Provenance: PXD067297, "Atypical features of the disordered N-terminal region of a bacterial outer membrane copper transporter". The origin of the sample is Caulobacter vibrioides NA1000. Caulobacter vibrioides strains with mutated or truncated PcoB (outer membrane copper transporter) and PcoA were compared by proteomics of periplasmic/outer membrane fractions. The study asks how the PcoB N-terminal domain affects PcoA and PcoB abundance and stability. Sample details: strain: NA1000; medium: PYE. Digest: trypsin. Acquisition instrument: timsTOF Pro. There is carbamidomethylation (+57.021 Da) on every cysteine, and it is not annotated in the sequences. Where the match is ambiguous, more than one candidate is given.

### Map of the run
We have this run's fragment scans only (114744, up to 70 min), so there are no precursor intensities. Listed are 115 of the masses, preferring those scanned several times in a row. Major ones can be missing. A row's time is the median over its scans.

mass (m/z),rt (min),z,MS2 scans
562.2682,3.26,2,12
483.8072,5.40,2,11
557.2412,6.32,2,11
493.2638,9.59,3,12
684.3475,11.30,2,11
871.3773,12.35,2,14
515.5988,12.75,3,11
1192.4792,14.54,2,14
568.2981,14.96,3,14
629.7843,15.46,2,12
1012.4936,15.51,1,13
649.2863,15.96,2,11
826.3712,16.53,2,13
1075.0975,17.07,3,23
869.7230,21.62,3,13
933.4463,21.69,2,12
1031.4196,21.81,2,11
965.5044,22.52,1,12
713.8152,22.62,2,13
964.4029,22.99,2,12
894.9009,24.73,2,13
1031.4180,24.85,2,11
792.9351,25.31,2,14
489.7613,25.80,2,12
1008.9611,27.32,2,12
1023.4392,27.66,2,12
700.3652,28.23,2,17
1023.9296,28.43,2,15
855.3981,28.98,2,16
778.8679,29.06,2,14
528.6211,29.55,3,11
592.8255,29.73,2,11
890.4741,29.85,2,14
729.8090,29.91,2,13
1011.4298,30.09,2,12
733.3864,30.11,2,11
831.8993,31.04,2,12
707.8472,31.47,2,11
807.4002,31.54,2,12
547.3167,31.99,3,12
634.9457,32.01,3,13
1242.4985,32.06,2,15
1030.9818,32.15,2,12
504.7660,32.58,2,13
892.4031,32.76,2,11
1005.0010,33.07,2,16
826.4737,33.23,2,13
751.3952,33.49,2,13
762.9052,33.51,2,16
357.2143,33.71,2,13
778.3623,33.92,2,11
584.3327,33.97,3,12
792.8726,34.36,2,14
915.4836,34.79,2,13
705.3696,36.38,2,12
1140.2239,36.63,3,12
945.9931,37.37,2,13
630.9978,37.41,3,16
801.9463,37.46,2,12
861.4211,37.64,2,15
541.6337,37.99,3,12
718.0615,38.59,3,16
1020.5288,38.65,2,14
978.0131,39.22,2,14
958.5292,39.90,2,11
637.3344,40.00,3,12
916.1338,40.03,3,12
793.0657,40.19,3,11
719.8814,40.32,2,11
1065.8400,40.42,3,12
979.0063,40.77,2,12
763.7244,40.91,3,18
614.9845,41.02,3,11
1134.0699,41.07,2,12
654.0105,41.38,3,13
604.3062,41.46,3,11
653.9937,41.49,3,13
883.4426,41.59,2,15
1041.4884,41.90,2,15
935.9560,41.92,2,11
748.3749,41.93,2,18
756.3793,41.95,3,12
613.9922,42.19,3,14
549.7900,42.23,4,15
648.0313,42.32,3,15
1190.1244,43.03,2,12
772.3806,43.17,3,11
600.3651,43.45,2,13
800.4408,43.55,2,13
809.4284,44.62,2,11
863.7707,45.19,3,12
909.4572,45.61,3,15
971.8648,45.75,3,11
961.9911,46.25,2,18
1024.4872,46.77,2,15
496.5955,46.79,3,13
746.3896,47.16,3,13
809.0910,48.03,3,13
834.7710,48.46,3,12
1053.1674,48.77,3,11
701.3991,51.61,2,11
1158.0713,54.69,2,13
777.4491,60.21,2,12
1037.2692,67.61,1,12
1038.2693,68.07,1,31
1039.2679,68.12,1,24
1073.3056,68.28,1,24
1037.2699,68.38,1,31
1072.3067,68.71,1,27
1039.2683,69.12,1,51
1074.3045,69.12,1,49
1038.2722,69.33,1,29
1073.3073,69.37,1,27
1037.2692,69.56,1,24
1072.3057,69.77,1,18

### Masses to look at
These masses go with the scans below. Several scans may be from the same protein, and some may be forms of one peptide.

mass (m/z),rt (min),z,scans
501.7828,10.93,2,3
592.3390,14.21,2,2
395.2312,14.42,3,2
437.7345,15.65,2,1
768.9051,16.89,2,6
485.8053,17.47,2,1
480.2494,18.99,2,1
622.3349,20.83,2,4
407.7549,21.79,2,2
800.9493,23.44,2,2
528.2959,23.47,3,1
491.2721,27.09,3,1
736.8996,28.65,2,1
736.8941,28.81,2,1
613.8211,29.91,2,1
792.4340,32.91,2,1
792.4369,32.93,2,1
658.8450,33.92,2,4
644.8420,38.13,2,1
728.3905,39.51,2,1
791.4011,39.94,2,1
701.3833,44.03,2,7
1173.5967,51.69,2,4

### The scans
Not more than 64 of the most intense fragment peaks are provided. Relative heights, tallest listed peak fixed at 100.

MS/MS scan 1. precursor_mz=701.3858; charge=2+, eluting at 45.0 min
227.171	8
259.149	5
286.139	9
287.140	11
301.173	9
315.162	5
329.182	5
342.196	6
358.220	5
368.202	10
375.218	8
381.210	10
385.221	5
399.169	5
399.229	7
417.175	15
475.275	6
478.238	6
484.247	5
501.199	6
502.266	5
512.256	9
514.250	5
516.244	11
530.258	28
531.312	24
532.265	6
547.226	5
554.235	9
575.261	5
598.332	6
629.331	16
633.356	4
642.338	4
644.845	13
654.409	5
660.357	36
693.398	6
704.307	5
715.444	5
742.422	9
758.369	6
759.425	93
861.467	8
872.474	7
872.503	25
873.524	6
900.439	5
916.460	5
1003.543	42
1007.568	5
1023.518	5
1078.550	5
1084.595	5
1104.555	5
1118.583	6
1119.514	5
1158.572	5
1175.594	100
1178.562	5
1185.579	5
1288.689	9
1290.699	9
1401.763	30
Assignments:
1175.594  y11
759.425  y7
1003.543  y9
660.357  y6
1401.763  prec
530.258  b5
872.503  y8
531.312  y5
644.845  y12^2+
381.210  b4-H2O
512.256  b5-H2O
1288.689  y12
286.139  LGD internal
742.422  b7
375.218  y3
227.171  b2
399.229  b4
1118.583  y10
502.266  a5
1158.572  y11-NH3
642.338  y6-H2O
Suggested sequence: ILGDMLVEGVVEK
How sure: secure, 99%
Competing matches: n/a
From: Parvulin-like PPIase (CCNA_03163, A0A0H3CAX1)

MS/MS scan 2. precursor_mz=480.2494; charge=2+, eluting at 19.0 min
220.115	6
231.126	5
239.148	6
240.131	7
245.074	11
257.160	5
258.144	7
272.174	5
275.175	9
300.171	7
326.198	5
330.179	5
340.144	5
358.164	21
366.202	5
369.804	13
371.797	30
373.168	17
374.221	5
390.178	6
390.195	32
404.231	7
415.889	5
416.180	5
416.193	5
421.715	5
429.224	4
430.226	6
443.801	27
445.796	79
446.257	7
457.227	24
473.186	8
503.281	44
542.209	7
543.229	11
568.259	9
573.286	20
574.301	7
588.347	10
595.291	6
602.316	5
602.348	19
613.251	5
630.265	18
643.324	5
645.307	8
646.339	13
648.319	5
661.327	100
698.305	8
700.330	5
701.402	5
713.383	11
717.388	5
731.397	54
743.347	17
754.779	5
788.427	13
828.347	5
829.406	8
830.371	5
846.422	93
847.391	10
Assignments:
846.422  y7
731.397  y6
503.281  y4
390.195  y3
457.227  b4
358.164  b3
602.348  y5
373.168  y3-NH3
713.383  y6-H2O
275.175  y2
829.406  y7-NH3
258.144  y2-NH3
340.144  b3-H2O
257.160  y2-H2O
366.202  y6^2+
Suggested sequence: LDEVIDQK
How sure: probable, 90%
Competing matches: n/a
From: Parvulin-like PPIase (CCNA_03163, A0A0H3CAX1)

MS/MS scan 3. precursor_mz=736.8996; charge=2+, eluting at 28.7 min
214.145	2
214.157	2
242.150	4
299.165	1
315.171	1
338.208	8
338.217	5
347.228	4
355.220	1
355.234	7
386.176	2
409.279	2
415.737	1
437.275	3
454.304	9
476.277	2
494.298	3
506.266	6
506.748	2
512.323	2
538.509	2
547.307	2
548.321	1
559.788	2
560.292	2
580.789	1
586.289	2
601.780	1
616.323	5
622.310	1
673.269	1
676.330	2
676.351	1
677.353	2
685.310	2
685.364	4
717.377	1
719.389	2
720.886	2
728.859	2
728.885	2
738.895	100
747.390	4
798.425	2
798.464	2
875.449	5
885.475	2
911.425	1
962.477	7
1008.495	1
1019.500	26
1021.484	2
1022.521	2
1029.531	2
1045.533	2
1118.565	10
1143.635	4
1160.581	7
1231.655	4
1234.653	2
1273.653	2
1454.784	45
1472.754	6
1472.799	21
Assignments:
1019.500  y10
1472.799  prec
1118.565  y11
454.304  b4
338.208  b3-NH3
355.234  b3
962.477  y9
616.323  y12^2+
875.449  y8
347.228  y3
747.390  y7
1231.655  y12
242.150  b2
437.275  b4-NH3
494.298  b5-NH3
547.307  y5
476.277  y4
560.292  y11^2+ isotope
559.788  y11^2+
214.157  a2
676.351  y6
Suggested sequence: QILVGSQAEAESIK
How sure: uncertain, 50%
Competing matches: QIIVGSQAEAESIK - uncertain, 50%
From: Parvulin-like PPIase (CCNA_03163, A0A0H3CAX1)

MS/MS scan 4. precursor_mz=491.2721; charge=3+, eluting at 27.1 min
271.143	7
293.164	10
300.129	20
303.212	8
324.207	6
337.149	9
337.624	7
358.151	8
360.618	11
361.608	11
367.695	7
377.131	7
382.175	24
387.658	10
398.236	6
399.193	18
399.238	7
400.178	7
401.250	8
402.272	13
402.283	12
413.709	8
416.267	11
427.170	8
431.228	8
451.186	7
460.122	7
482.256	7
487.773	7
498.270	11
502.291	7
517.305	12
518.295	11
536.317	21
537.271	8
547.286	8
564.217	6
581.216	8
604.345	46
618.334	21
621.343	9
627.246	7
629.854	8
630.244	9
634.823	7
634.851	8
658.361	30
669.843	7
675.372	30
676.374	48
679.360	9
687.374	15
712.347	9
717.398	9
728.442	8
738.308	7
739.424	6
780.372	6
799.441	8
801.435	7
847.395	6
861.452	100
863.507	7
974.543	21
Assignments:
861.452  y7
604.345  y5
675.372  y6
658.361  y6-NH3
382.175  b4-NH3
974.543  y8
300.129  NGQ internal
399.193  b4
402.283  y3
517.305  y4
498.270  b5
621.343  y11-NH3^2+
431.228  y7^2+
303.212  y2
629.854  y11^2+
399.238  VIW internal
487.773  y8^2+
271.143  b3
398.236  GQVI internal
Suggested sequence: VNGQVIWASDVKR
How sure: secure, 99%
Competing matches: n/a
From: Parvulin-like PPIase (CCNA_03163, A0A0H3CAX1)

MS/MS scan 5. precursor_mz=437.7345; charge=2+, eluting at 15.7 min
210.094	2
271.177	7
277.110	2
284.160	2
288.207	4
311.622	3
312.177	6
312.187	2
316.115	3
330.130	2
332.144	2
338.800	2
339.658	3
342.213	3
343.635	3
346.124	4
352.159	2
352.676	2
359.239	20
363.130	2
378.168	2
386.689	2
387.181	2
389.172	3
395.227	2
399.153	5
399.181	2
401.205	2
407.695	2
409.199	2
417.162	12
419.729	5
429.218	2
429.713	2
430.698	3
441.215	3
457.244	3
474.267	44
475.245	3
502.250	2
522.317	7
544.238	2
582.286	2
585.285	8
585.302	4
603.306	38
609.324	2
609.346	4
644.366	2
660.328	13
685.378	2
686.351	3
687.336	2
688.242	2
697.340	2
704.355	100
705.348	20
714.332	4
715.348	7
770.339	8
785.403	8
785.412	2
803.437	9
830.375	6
Assignments:
704.355  y6
474.267  y4
603.306  y5
359.239  y3
417.162  TEDA internal
803.437  y7
271.177  y2-NH3
346.124  TED internal
585.302  y5-H2O
288.207  y2
342.213  y3-NH3
457.244  y4-NH3
686.351  y6-H2O
316.115  EDA internal
401.205  b4
785.412  y7-H2O
429.218  prec-NH3^2+
352.676  y6^2+
687.336  y6-NH3
Suggested sequence: AVTEDAIR
How sure: secure, 99%
Competing matches: n/a
From: Parvulin-like PPIase (CCNA_03163, A0A0H3CAX1)

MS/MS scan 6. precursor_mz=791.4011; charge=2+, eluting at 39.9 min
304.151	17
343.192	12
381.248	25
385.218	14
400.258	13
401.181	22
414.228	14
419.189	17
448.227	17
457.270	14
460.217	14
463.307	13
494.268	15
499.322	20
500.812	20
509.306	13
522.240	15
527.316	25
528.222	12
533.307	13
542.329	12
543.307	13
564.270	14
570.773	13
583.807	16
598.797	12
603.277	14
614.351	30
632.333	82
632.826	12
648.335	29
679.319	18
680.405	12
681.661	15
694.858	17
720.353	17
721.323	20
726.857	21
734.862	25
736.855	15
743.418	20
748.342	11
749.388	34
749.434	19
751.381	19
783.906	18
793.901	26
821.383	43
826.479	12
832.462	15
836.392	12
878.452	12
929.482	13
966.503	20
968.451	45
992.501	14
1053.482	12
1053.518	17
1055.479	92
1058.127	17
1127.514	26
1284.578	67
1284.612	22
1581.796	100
Assignments:
1581.796  prec
1055.479  y9
1284.578  y12
968.451  y8
821.383  y7
614.351  b7
381.248  b4-H2O
734.862  y14^2+
527.316  b6
743.418  b8-H2O
499.322  a6
522.240  y4
509.306  b6-H2O
929.482  b10-H2O
Suggested sequence: LLATGASFDALAM[+15.9949]ER
How sure: probable, 90%
Competing matches: n/a
From: Parvulin-like PPIase (CCNA_03163, A0A0H3CAX1)

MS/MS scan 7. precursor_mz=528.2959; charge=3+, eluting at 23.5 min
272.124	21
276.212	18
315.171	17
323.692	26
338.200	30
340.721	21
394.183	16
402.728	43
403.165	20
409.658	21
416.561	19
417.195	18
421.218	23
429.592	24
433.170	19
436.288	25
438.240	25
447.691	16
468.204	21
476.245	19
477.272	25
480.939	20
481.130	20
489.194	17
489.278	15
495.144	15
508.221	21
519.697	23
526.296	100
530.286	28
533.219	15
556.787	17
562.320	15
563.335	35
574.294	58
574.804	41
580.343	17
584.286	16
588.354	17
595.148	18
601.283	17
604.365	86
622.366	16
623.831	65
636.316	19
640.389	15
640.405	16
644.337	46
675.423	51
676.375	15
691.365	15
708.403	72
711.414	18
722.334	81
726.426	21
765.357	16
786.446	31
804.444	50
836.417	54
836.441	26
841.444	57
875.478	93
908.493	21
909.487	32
Assignments: none made
Suggested sequence: no confident match

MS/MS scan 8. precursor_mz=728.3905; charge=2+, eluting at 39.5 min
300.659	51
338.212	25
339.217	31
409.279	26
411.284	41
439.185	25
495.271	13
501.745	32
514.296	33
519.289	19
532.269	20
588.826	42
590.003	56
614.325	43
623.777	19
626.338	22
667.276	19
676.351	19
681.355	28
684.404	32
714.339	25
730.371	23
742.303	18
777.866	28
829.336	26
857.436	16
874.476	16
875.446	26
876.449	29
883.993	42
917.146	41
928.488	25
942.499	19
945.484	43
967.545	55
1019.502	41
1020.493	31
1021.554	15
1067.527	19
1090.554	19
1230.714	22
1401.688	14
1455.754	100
Assignments:
1019.502  y10
501.745  y10-NH3^2+
876.449  y8 isotope
875.446  y8
338.212  b3
730.371  y7-NH3
676.351  y6
857.436  y8-H2O
Suggested sequence: [-17.0265]-QILVGSQAEAESIK
How sure: uncertain, 45%
Competing matches: [-17.0265]-QIIVGSQAEAESIK - uncertain, 45%
From: Parvulin-like PPIase (CCNA_03163, A0A0H3CAX1)

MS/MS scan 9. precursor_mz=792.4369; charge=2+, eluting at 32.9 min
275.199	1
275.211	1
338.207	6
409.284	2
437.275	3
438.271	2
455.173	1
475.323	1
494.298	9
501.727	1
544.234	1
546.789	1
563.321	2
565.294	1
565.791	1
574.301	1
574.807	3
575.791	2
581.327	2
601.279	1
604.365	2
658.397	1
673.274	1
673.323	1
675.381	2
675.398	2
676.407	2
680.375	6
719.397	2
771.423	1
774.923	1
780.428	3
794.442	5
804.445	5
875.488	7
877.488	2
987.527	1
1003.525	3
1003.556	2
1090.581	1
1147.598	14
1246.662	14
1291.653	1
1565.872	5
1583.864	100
Assignments:
1583.864  prec
1147.598  y11
1246.662  y12
494.298  b5
875.488  y8
680.375  y13^2+
338.207  b3
804.445  y7
780.428  b8
437.275  b4
604.365  y5
675.398  y6
581.327  b6
1003.556  y9
563.321  b6-H2O
574.301  y11^2+
1090.581  y10
275.211  y2
475.323  y4
565.791  y11-NH3^2+
565.294  y11-H2O^2+
1291.653  b13-H2O
Suggested sequence: [-17.0265]-QILVGSQAEAESIKK
How sure: uncertain, 50%
Competing matches: [-17.0265]-QIIVGSQAEAESIKK - uncertain, 50%
From: Parvulin-like PPIase (CCNA_03163, A0A0H3CAX1)

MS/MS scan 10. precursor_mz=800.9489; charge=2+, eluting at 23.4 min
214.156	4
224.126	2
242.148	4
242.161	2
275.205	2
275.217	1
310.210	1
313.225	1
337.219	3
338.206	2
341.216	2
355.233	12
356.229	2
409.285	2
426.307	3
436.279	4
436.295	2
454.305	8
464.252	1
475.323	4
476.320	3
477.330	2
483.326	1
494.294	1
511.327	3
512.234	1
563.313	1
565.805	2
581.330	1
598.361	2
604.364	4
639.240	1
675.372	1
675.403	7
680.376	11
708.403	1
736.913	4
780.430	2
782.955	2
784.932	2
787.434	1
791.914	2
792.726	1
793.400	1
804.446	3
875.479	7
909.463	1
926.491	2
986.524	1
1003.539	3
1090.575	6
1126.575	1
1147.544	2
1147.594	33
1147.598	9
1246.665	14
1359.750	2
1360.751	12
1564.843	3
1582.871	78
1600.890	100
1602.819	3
Assignments:
1600.890  prec
1147.594  y11
1246.665  y12
355.233  b3
680.376  y13^2+
454.305  b4
675.403  y6
875.479  y8
1090.575  y10
475.323  y4
214.156  a2
242.148  b2
604.364  y5
736.913  y14^2+
426.307  a4
337.219  b3-H2O
804.446  y7
511.327  b5
1003.539  y9
1359.750  y13
338.206  b3-NH3
275.205  y2
926.491  b9
436.295  b4-H2O
598.361  b6
780.430  b8-NH3
483.326  a5
708.403  b7-H2O
1126.575  b11
494.294  b5-NH3
986.524  y9-NH3
909.463  b9-NH3
581.330  b6-NH3
Suggested sequence: QILVGSQAEAESIKK
How sure: uncertain, 50%
Competing matches: QIIVGSQAEAESIKK - uncertain, 50%
From: Parvulin-like PPIase (CCNA_03163, A0A0H3CAX1)

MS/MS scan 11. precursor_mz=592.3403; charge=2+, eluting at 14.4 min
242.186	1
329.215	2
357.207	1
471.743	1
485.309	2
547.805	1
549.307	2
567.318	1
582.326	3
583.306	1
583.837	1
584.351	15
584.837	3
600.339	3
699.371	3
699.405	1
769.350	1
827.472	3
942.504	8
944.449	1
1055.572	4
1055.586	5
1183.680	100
Assignments:
1183.680  prec
584.351  y5
942.504  y8
1055.586  y9
699.371  y6
827.472  y7
582.326  b5-H2O
600.339  b5
329.215  a3
485.309  b4
242.186  b2
357.207  b3
583.306  b5-NH3
583.837  prec-NH3^2+
567.318  y5-NH3
Suggested sequence: KLDKDPLAQR
How sure: secure, 99%
Competing matches: n/a
From: Parvulin-like PPIase (CCNA_03163, A0A0H3CAX1)

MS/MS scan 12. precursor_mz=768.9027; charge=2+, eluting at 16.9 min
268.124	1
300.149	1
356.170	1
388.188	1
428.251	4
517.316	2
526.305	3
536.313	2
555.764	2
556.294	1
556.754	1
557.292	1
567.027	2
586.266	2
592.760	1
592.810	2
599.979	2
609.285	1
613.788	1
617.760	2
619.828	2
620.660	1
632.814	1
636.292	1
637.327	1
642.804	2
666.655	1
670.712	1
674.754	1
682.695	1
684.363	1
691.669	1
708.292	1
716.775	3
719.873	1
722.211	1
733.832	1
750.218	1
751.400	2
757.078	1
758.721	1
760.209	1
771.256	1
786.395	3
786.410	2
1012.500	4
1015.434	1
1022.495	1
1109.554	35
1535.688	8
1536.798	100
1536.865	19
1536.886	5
Assignments:
1536.798  prec
1109.554  y11
1012.500  y10
428.251  b4
786.410  y8
751.400  b7
517.316  y5
637.327  b13-H2O^2+
Suggested sequence: VAEKPPEPGDTAVAR
How sure: probable, 90%
Competing matches: n/a
From: Parvulin-like PPIase (CCNA_03163, A0A0H3CAX1)

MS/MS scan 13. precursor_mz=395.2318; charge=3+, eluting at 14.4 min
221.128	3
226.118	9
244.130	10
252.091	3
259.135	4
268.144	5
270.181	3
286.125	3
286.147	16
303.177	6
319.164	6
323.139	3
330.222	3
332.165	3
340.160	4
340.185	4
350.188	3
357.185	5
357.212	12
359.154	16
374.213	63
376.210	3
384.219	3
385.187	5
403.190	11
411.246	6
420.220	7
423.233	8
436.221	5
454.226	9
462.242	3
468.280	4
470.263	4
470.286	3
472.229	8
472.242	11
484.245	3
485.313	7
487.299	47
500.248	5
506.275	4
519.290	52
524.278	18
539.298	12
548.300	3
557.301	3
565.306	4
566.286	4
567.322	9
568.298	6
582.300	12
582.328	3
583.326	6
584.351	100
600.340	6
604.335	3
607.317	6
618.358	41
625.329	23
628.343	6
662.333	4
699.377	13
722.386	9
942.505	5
Same neutral mass as scan 11, at another charge and at about the same time. Shared peaks include that scan's b3, b4, b5, y5, y6 and y8.
Assignments:
584.351  y5
374.213  y3
519.290  y9-H2O^2+
487.299  y4
286.147  y2-NH3
359.154  DKD internal
699.377  y6
357.212  b3
472.242  LDKD internal
244.130  DK internal
567.322  y5-NH3
485.313  b4
600.340  b5
303.177  y2
357.185  y3-NH3
942.505  y8
468.280  b4-NH3
340.185  b3-NH3
350.188  y6^2+
582.328  b5-H2O
Suggested sequence: KLDKDPLAQR
How sure: secure, 99%
Competing matches: n/a
From: Parvulin-like PPIase (CCNA_03163, A0A0H3CAX1)

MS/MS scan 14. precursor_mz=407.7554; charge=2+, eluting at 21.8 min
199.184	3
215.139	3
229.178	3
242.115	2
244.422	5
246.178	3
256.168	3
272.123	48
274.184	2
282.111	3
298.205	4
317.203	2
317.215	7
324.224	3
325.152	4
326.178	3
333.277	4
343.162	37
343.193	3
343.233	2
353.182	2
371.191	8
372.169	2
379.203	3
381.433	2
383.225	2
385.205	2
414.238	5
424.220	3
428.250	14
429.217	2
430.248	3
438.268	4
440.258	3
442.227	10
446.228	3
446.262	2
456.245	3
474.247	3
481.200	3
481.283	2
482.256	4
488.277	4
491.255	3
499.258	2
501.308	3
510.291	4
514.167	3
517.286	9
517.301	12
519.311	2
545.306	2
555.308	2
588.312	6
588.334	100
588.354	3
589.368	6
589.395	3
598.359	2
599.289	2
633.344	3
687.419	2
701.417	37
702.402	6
Assignments:
588.334  y6
272.123  AAE internal
343.162  AAEA internal
701.417  y7
428.250  y4-H2O
517.301  y5
371.191  AEAV internal
317.215  y3
199.184  a2
246.178  y2
446.262  y4
385.205  LAAE internal
Suggested sequence: LLAAEAVK
How sure: secure, 99%
Competing matches: n/a
From: Parvulin-like PPIase (CCNA_03163, A0A0H3CAX1)

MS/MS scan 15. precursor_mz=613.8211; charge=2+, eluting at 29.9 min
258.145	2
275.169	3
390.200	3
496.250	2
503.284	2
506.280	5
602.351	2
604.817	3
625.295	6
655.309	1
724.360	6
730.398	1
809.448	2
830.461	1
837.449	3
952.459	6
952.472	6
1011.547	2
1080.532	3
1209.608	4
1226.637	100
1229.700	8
Relative to scan 2, this peptide measures about 267.14 Da heavier. Shared peaks include scan 2's y2, y3, y4 and y5. Shifted by that mass: scan 2's b3 to 625.295 (b5 here), b4 to 724.360 (b6 here).
Assignments:
1226.637  prec
952.472  b8
625.295  b5
724.360  b6
837.449  b7
1080.532  b9
275.169  y2
390.200  y3
604.817  prec-H2O^2+
258.145  y2-NH3
602.351  y5
503.284  y4
809.448  a7
496.250  b4
Suggested sequence: [-17.0265]-QRLDEVIDQK
How sure: secure, 99%
Competing matches: n/a
From: Parvulin-like PPIase (CCNA_03163, A0A0H3CAX1)

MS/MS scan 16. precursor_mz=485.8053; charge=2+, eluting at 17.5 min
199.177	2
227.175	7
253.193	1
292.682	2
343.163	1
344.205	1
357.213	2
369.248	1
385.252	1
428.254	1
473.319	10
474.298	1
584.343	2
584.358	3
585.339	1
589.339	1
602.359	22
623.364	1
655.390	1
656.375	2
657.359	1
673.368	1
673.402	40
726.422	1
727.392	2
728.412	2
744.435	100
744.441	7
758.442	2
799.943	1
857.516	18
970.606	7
Relative to scan 14, the neutral mass is about 156.10 Da heavier. Shifted by that mass: that scan's y3 to 473.319 (y4 here), y4 to 602.359 (y5 here), y5 to 673.402 (y6 here), y6 to 744.435 (y7 here), y7 to 857.516 (y8 here).
Assignments:
744.435  y7
673.402  y6
602.359  y5
857.516  y8
473.319  y4
970.606  prec
227.175  b2
584.358  y5-H2O
199.177  a2
292.682  y5-H2O^2+
656.375  y6-NH3
369.248  b4
655.390  y6-H2O
343.163  AAEA internal
726.422  y7-H2O
585.339  y5-NH3
385.252  y3-NH3
Suggested sequence: LLAAEAVKR
How sure: secure, 99%
Competing matches: n/a
From: Parvulin-like PPIase (CCNA_03163, A0A0H3CAX1)

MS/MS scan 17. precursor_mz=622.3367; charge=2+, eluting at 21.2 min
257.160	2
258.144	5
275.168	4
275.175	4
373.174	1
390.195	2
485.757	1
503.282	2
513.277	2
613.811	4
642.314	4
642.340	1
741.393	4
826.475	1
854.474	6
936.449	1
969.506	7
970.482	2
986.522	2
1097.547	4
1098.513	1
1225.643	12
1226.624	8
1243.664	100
Relative to scan 15, this peptide measures about 17.03 Da heavier. The peaks in common include that scan's y2, y3 and y4. Shifted by that mass: scan 15's b4 to 513.277, b5 to 642.314, b6 to 741.393, b7 to 854.474, b8 to 969.506.
Assignments:
1243.664  prec
969.506  b8
854.474  b7
258.144  y2-NH3
741.393  b6
1097.547  b9
275.168  y2
613.811  prec-NH3^2+
642.314  b5
503.282  y4
513.277  b4
257.160  y2-H2O
390.195  y3
826.475  a7
373.174  y3-NH3
Suggested sequence: QRLDEVIDQK
How sure: secure, 99%
Competing matches: n/a
From: Parvulin-like PPIase (CCNA_03163, A0A0H3CAX1)

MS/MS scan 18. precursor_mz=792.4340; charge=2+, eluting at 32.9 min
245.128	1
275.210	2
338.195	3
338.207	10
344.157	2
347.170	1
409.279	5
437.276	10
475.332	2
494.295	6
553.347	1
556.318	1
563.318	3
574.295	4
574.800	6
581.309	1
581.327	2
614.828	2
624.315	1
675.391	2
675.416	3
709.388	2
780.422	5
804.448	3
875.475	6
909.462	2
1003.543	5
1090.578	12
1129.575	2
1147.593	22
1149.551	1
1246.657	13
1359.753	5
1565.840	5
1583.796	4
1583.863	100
Assignments:
1583.863  prec
1147.593  y11
1246.657  y12
1090.578  y10
437.276  b4
338.207  b3
494.295  b5
574.800  y11^2+ isotope
875.475  y8
409.279  a4
780.422  b8
1003.543  y9
1359.753  y13
574.295  y11^2+
804.448  y7
563.318  b6-H2O
614.828  y12-H2O^2+
475.332  y4
909.462  b9
275.210  y2
1129.575  y11-H2O
709.388  b7
344.157  GSQA internal
675.391  y6
581.327  b6
Suggested sequence: [-17.0265]-QILVGSQAEAESIKK
How sure: uncertain, 50%
Competing matches: [-17.0265]-QIIVGSQAEAESIKK - uncertain, 50%
From: Parvulin-like PPIase (CCNA_03163, A0A0H3CAX1)

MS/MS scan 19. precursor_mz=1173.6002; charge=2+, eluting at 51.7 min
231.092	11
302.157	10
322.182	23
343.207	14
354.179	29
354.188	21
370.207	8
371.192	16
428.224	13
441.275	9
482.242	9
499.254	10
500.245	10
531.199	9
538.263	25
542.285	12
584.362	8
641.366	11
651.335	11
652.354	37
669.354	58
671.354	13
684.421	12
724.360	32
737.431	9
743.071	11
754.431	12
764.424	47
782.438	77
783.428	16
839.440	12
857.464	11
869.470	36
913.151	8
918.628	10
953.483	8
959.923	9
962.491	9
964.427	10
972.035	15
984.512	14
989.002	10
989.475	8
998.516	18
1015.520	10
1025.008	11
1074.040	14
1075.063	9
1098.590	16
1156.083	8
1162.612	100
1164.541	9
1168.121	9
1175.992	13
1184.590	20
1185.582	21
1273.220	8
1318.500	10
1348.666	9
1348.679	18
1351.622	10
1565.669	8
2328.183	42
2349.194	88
Assignments:
1162.612  y10
782.438  b8
669.354  b7
764.424  b8-H2O
869.470  b9
724.360  y6
538.263  b6-H2O
322.182  y2
1184.590  b12
998.516  b10
1348.679  y12
371.192  b4
651.335  b7-H2O
499.254  b5
1015.520  y19-NH3^2+
370.207  AVAQ internal
Suggested sequence: EAVAQGLISEGEPLDISSEVFR
How sure: probable, 90%
Competing matches: n/a
From: Parvulin-like PPIase (CCNA_03163, A0A0H3CAX1)

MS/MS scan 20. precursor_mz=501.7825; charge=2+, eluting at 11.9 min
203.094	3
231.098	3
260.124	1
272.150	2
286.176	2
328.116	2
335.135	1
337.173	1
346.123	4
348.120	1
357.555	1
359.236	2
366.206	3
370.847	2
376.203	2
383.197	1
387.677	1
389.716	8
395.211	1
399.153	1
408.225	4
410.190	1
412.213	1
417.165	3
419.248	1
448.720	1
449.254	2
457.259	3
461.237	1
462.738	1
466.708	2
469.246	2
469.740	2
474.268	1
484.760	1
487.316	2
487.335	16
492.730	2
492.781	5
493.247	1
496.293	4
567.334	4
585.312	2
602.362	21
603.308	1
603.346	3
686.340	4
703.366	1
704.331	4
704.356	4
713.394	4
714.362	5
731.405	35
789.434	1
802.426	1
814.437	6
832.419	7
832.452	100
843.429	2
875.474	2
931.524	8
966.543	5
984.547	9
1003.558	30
Compared with scan 5, the neutral mass is about 128.10 Da heavier. Shifted by that mass: scan 5's y3 to 487.335 (y4 here), y4 to 602.362 (y5 here), y5 to 731.405 (y6 here), y6 to 832.452 (y7 here), y7 to 931.524 (y8 here).
Assignments:
832.452  y7
731.405  y6
602.362  y5
487.335  y4
931.524  y8
814.437  y7-H2O
492.781  prec-H2O^2+
713.394  y6-H2O
346.123  TED internal
366.206  y6^2+
417.165  TEDA internal
457.259  y8-H2O^2+
231.098  TE internal
328.116  TED-H2O internal
Suggested sequence: AVTEDAIRK
How sure: secure, 99%
Competing matches: n/a
From: Parvulin-like PPIase (CCNA_03163, A0A0H3CAX1)

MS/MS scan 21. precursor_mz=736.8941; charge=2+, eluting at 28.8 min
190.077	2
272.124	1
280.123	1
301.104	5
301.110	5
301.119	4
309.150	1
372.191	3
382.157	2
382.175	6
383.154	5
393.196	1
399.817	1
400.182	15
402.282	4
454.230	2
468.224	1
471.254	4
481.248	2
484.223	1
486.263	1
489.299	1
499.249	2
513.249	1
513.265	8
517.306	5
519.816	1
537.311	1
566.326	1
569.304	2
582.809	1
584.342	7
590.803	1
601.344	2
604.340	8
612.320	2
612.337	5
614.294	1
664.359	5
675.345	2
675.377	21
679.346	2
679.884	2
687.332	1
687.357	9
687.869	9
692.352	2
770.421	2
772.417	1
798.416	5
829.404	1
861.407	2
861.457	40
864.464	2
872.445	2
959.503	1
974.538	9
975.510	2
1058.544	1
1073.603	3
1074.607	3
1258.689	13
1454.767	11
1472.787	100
Relative to scan 4, the neutral mass is about 0.98 Da heavier. The peaks in common include that scan's y3, y4, y5, y6, y7 and y8. Shifted by that mass: scan 4's b3 to 272.124, b4 to 400.182, b5 to 499.249.
Assignments:
1472.787  prec
861.457  y7
675.377  y6
400.182  b4
1258.689  y11
974.538  y8
687.357  y12^2+
604.340  y5
584.342  a6
382.175  b4-H2O
612.337  b6
798.416  b7
517.306  y4
383.154  b4-NH3
402.282  y3
471.254  a5
1074.607  y9 isotope
1073.603  y9
601.344  y10^2+
499.249  b5
770.421  a7
481.248  b5-H2O
537.311  y9^2+
272.124  b3
Suggested sequence: VN[+0.9840]GQVIWASDVKR
How sure: secure, 99%
Competing matches: n/a
From: Parvulin-like PPIase (CCNA_03163, A0A0H3CAX1)

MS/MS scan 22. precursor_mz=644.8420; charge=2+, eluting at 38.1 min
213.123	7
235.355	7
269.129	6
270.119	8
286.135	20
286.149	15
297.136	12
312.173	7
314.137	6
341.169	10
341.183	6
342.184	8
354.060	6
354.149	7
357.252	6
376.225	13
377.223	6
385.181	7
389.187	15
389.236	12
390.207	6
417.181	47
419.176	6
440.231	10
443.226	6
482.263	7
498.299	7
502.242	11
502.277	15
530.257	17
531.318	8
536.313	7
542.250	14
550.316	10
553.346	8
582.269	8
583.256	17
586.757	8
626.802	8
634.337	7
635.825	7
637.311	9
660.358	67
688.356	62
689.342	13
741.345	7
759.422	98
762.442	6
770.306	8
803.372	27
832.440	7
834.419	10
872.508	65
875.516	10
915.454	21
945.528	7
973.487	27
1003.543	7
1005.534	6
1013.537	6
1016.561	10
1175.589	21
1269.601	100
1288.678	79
Relative to scan 1, this peptide measures about 113.09 Da lighter. Shared peaks include that scan's y5, y6, y7, y8, y9 and y11. Moved by the same mass: that scan's b4 to 286.135 (b3 here), b5 to 417.181 (b4 here).
Assignments:
759.422  y7
1288.678  prec
660.358  y6
872.508  y8
417.181  b4
1175.589  y11
286.135  b3
530.257  b5
389.187  a4
502.277  y9^2+
531.318  y5
1003.543  y9
1013.537  b10
Suggested sequence: LGDMLVEGVVEK
How sure: secure, 99%
Competing matches: n/a
From: Parvulin-like PPIase (CCNA_03163, A0A0H3CAX1)

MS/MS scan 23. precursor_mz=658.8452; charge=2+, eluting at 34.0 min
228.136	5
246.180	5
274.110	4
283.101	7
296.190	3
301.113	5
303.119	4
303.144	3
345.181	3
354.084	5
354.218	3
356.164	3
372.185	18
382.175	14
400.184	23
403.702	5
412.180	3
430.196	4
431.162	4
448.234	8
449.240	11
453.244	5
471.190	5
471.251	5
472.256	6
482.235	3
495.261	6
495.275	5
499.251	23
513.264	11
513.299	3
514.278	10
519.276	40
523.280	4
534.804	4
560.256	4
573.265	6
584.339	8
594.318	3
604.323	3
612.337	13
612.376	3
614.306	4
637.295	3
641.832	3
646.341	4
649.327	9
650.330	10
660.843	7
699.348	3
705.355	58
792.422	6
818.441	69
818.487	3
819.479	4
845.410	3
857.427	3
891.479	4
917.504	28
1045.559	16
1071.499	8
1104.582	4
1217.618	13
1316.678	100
Relative to scan 21, this peptide measures about 156.10 Da lighter. Shared peaks include scan 21's b4, b5 and b6. Moved by the same mass: that scan's y3 to 246.180 (y2 here), y5 to 448.234 (y4 here), y6 to 519.276 (y5 here), y7 to 705.355 (y6 here), y8 to 818.441 (y7 here).
Assignments:
1316.678  prec
818.441  y7
705.355  y6
519.276  y5
917.504  y8
499.251  b5
400.184  b4
372.185  a4
1045.559  y9
382.175  b4-H2O
1217.618  y11
612.337  b6
514.278  y9-H2O^2+
650.330  prec-NH3^2+
584.339  a6
448.234  y4
1071.499  b10
471.251  a5
246.180  y2
301.113  N[+0.9840]GQ internal
523.280  y9^2+
594.318  b6-H2O
Suggested sequence: VN[+0.9840]GQVIWASDVK
How sure: secure, 99%
Competing matches: n/a
From: Parvulin-like PPIase (CCNA_03163, A0A0H3CAX1)

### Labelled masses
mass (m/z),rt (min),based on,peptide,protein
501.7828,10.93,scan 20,AVTEDAIRK,Parvulin-like PPIase (A0A0H3CAX1)
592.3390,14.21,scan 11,KLDKDPLAQR,Parvulin-like PPIase (A0A0H3CAX1)
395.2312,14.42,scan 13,KLDKDPLAQR,Parvulin-like PPIase (A0A0H3CAX1)
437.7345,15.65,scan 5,AVTEDAIR,Parvulin-like PPIase (A0A0H3CAX1)
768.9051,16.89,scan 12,VAEKPPEPGDTAVAR,Parvulin-like PPIase (A0A0H3CAX1)
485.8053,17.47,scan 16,LLAAEAVKR,Parvulin-like PPIase (A0A0H3CAX1)
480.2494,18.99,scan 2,LDEVIDQK,Parvulin-like PPIase (A0A0H3CAX1)
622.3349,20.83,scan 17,QRLDEVIDQK,Parvulin-like PPIase (A0A0H3CAX1)
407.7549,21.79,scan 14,LLAAEAVK,Parvulin-like PPIase (A0A0H3CAX1)
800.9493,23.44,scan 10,QILVGSQAEAESIKK (I or L uncertain),Parvulin-like PPIase (A0A0H3CAX1)
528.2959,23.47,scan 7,not assigned,-
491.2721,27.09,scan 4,VNGQVIWASDVKR,Parvulin-like PPIase (A0A0H3CAX1)
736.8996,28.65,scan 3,QILVGSQAEAESIK (I or L uncertain),Parvulin-like PPIase (A0A0H3CAX1)
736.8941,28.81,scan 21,VN[+0.9840]GQVIWASDVKR,Parvulin-like PPIase (A0A0H3CAX1)
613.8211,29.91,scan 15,[-17.0265]-QRLDEVIDQK,Parvulin-like PPIase (A0A0H3CAX1)
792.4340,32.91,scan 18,[-17.0265]-QILVGSQAEAESIKK (I or L uncertain),Parvulin-like PPIase (A0A0H3CAX1)
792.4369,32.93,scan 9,[-17.0265]-QILVGSQAEAESIKK (I or L uncertain),Parvulin-like PPIase (A0A0H3CAX1)
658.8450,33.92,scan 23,VN[+0.9840]GQVIWASDVK,Parvulin-like PPIase (A0A0H3CAX1)
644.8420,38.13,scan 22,LGDMLVEGVVEK,Parvulin-like PPIase (A0A0H3CAX1)
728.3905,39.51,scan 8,[-17.0265]-QILVGSQAEAESIK (I or L uncertain),Parvulin-like PPIase (A0A0H3CAX1)
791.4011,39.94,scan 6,LLATGASFDALAM[+15.9949]ER,Parvulin-like PPIase (A0A0H3CAX1)
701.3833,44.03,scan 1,ILGDMLVEGVVEK,Parvulin-like PPIase (A0A0H3CAX1)
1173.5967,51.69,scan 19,EAVAQGLISEGEPLDISSEVFR,Parvulin-like PPIase (A0A0H3CAX1)

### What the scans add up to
- Scans 1, 2, 3, 4, 5, 6, 8, 9, 10, 11, 12, 13, 14, 15, 16, 17, 18, 19, 20, 21, 22 and 23: 16 peptides of Parvulin-like PPIase (CCNA_03163, A0A0H3CAX1). These scans cover residues 30-108, 117-138 and 157-186 of its 323 residues.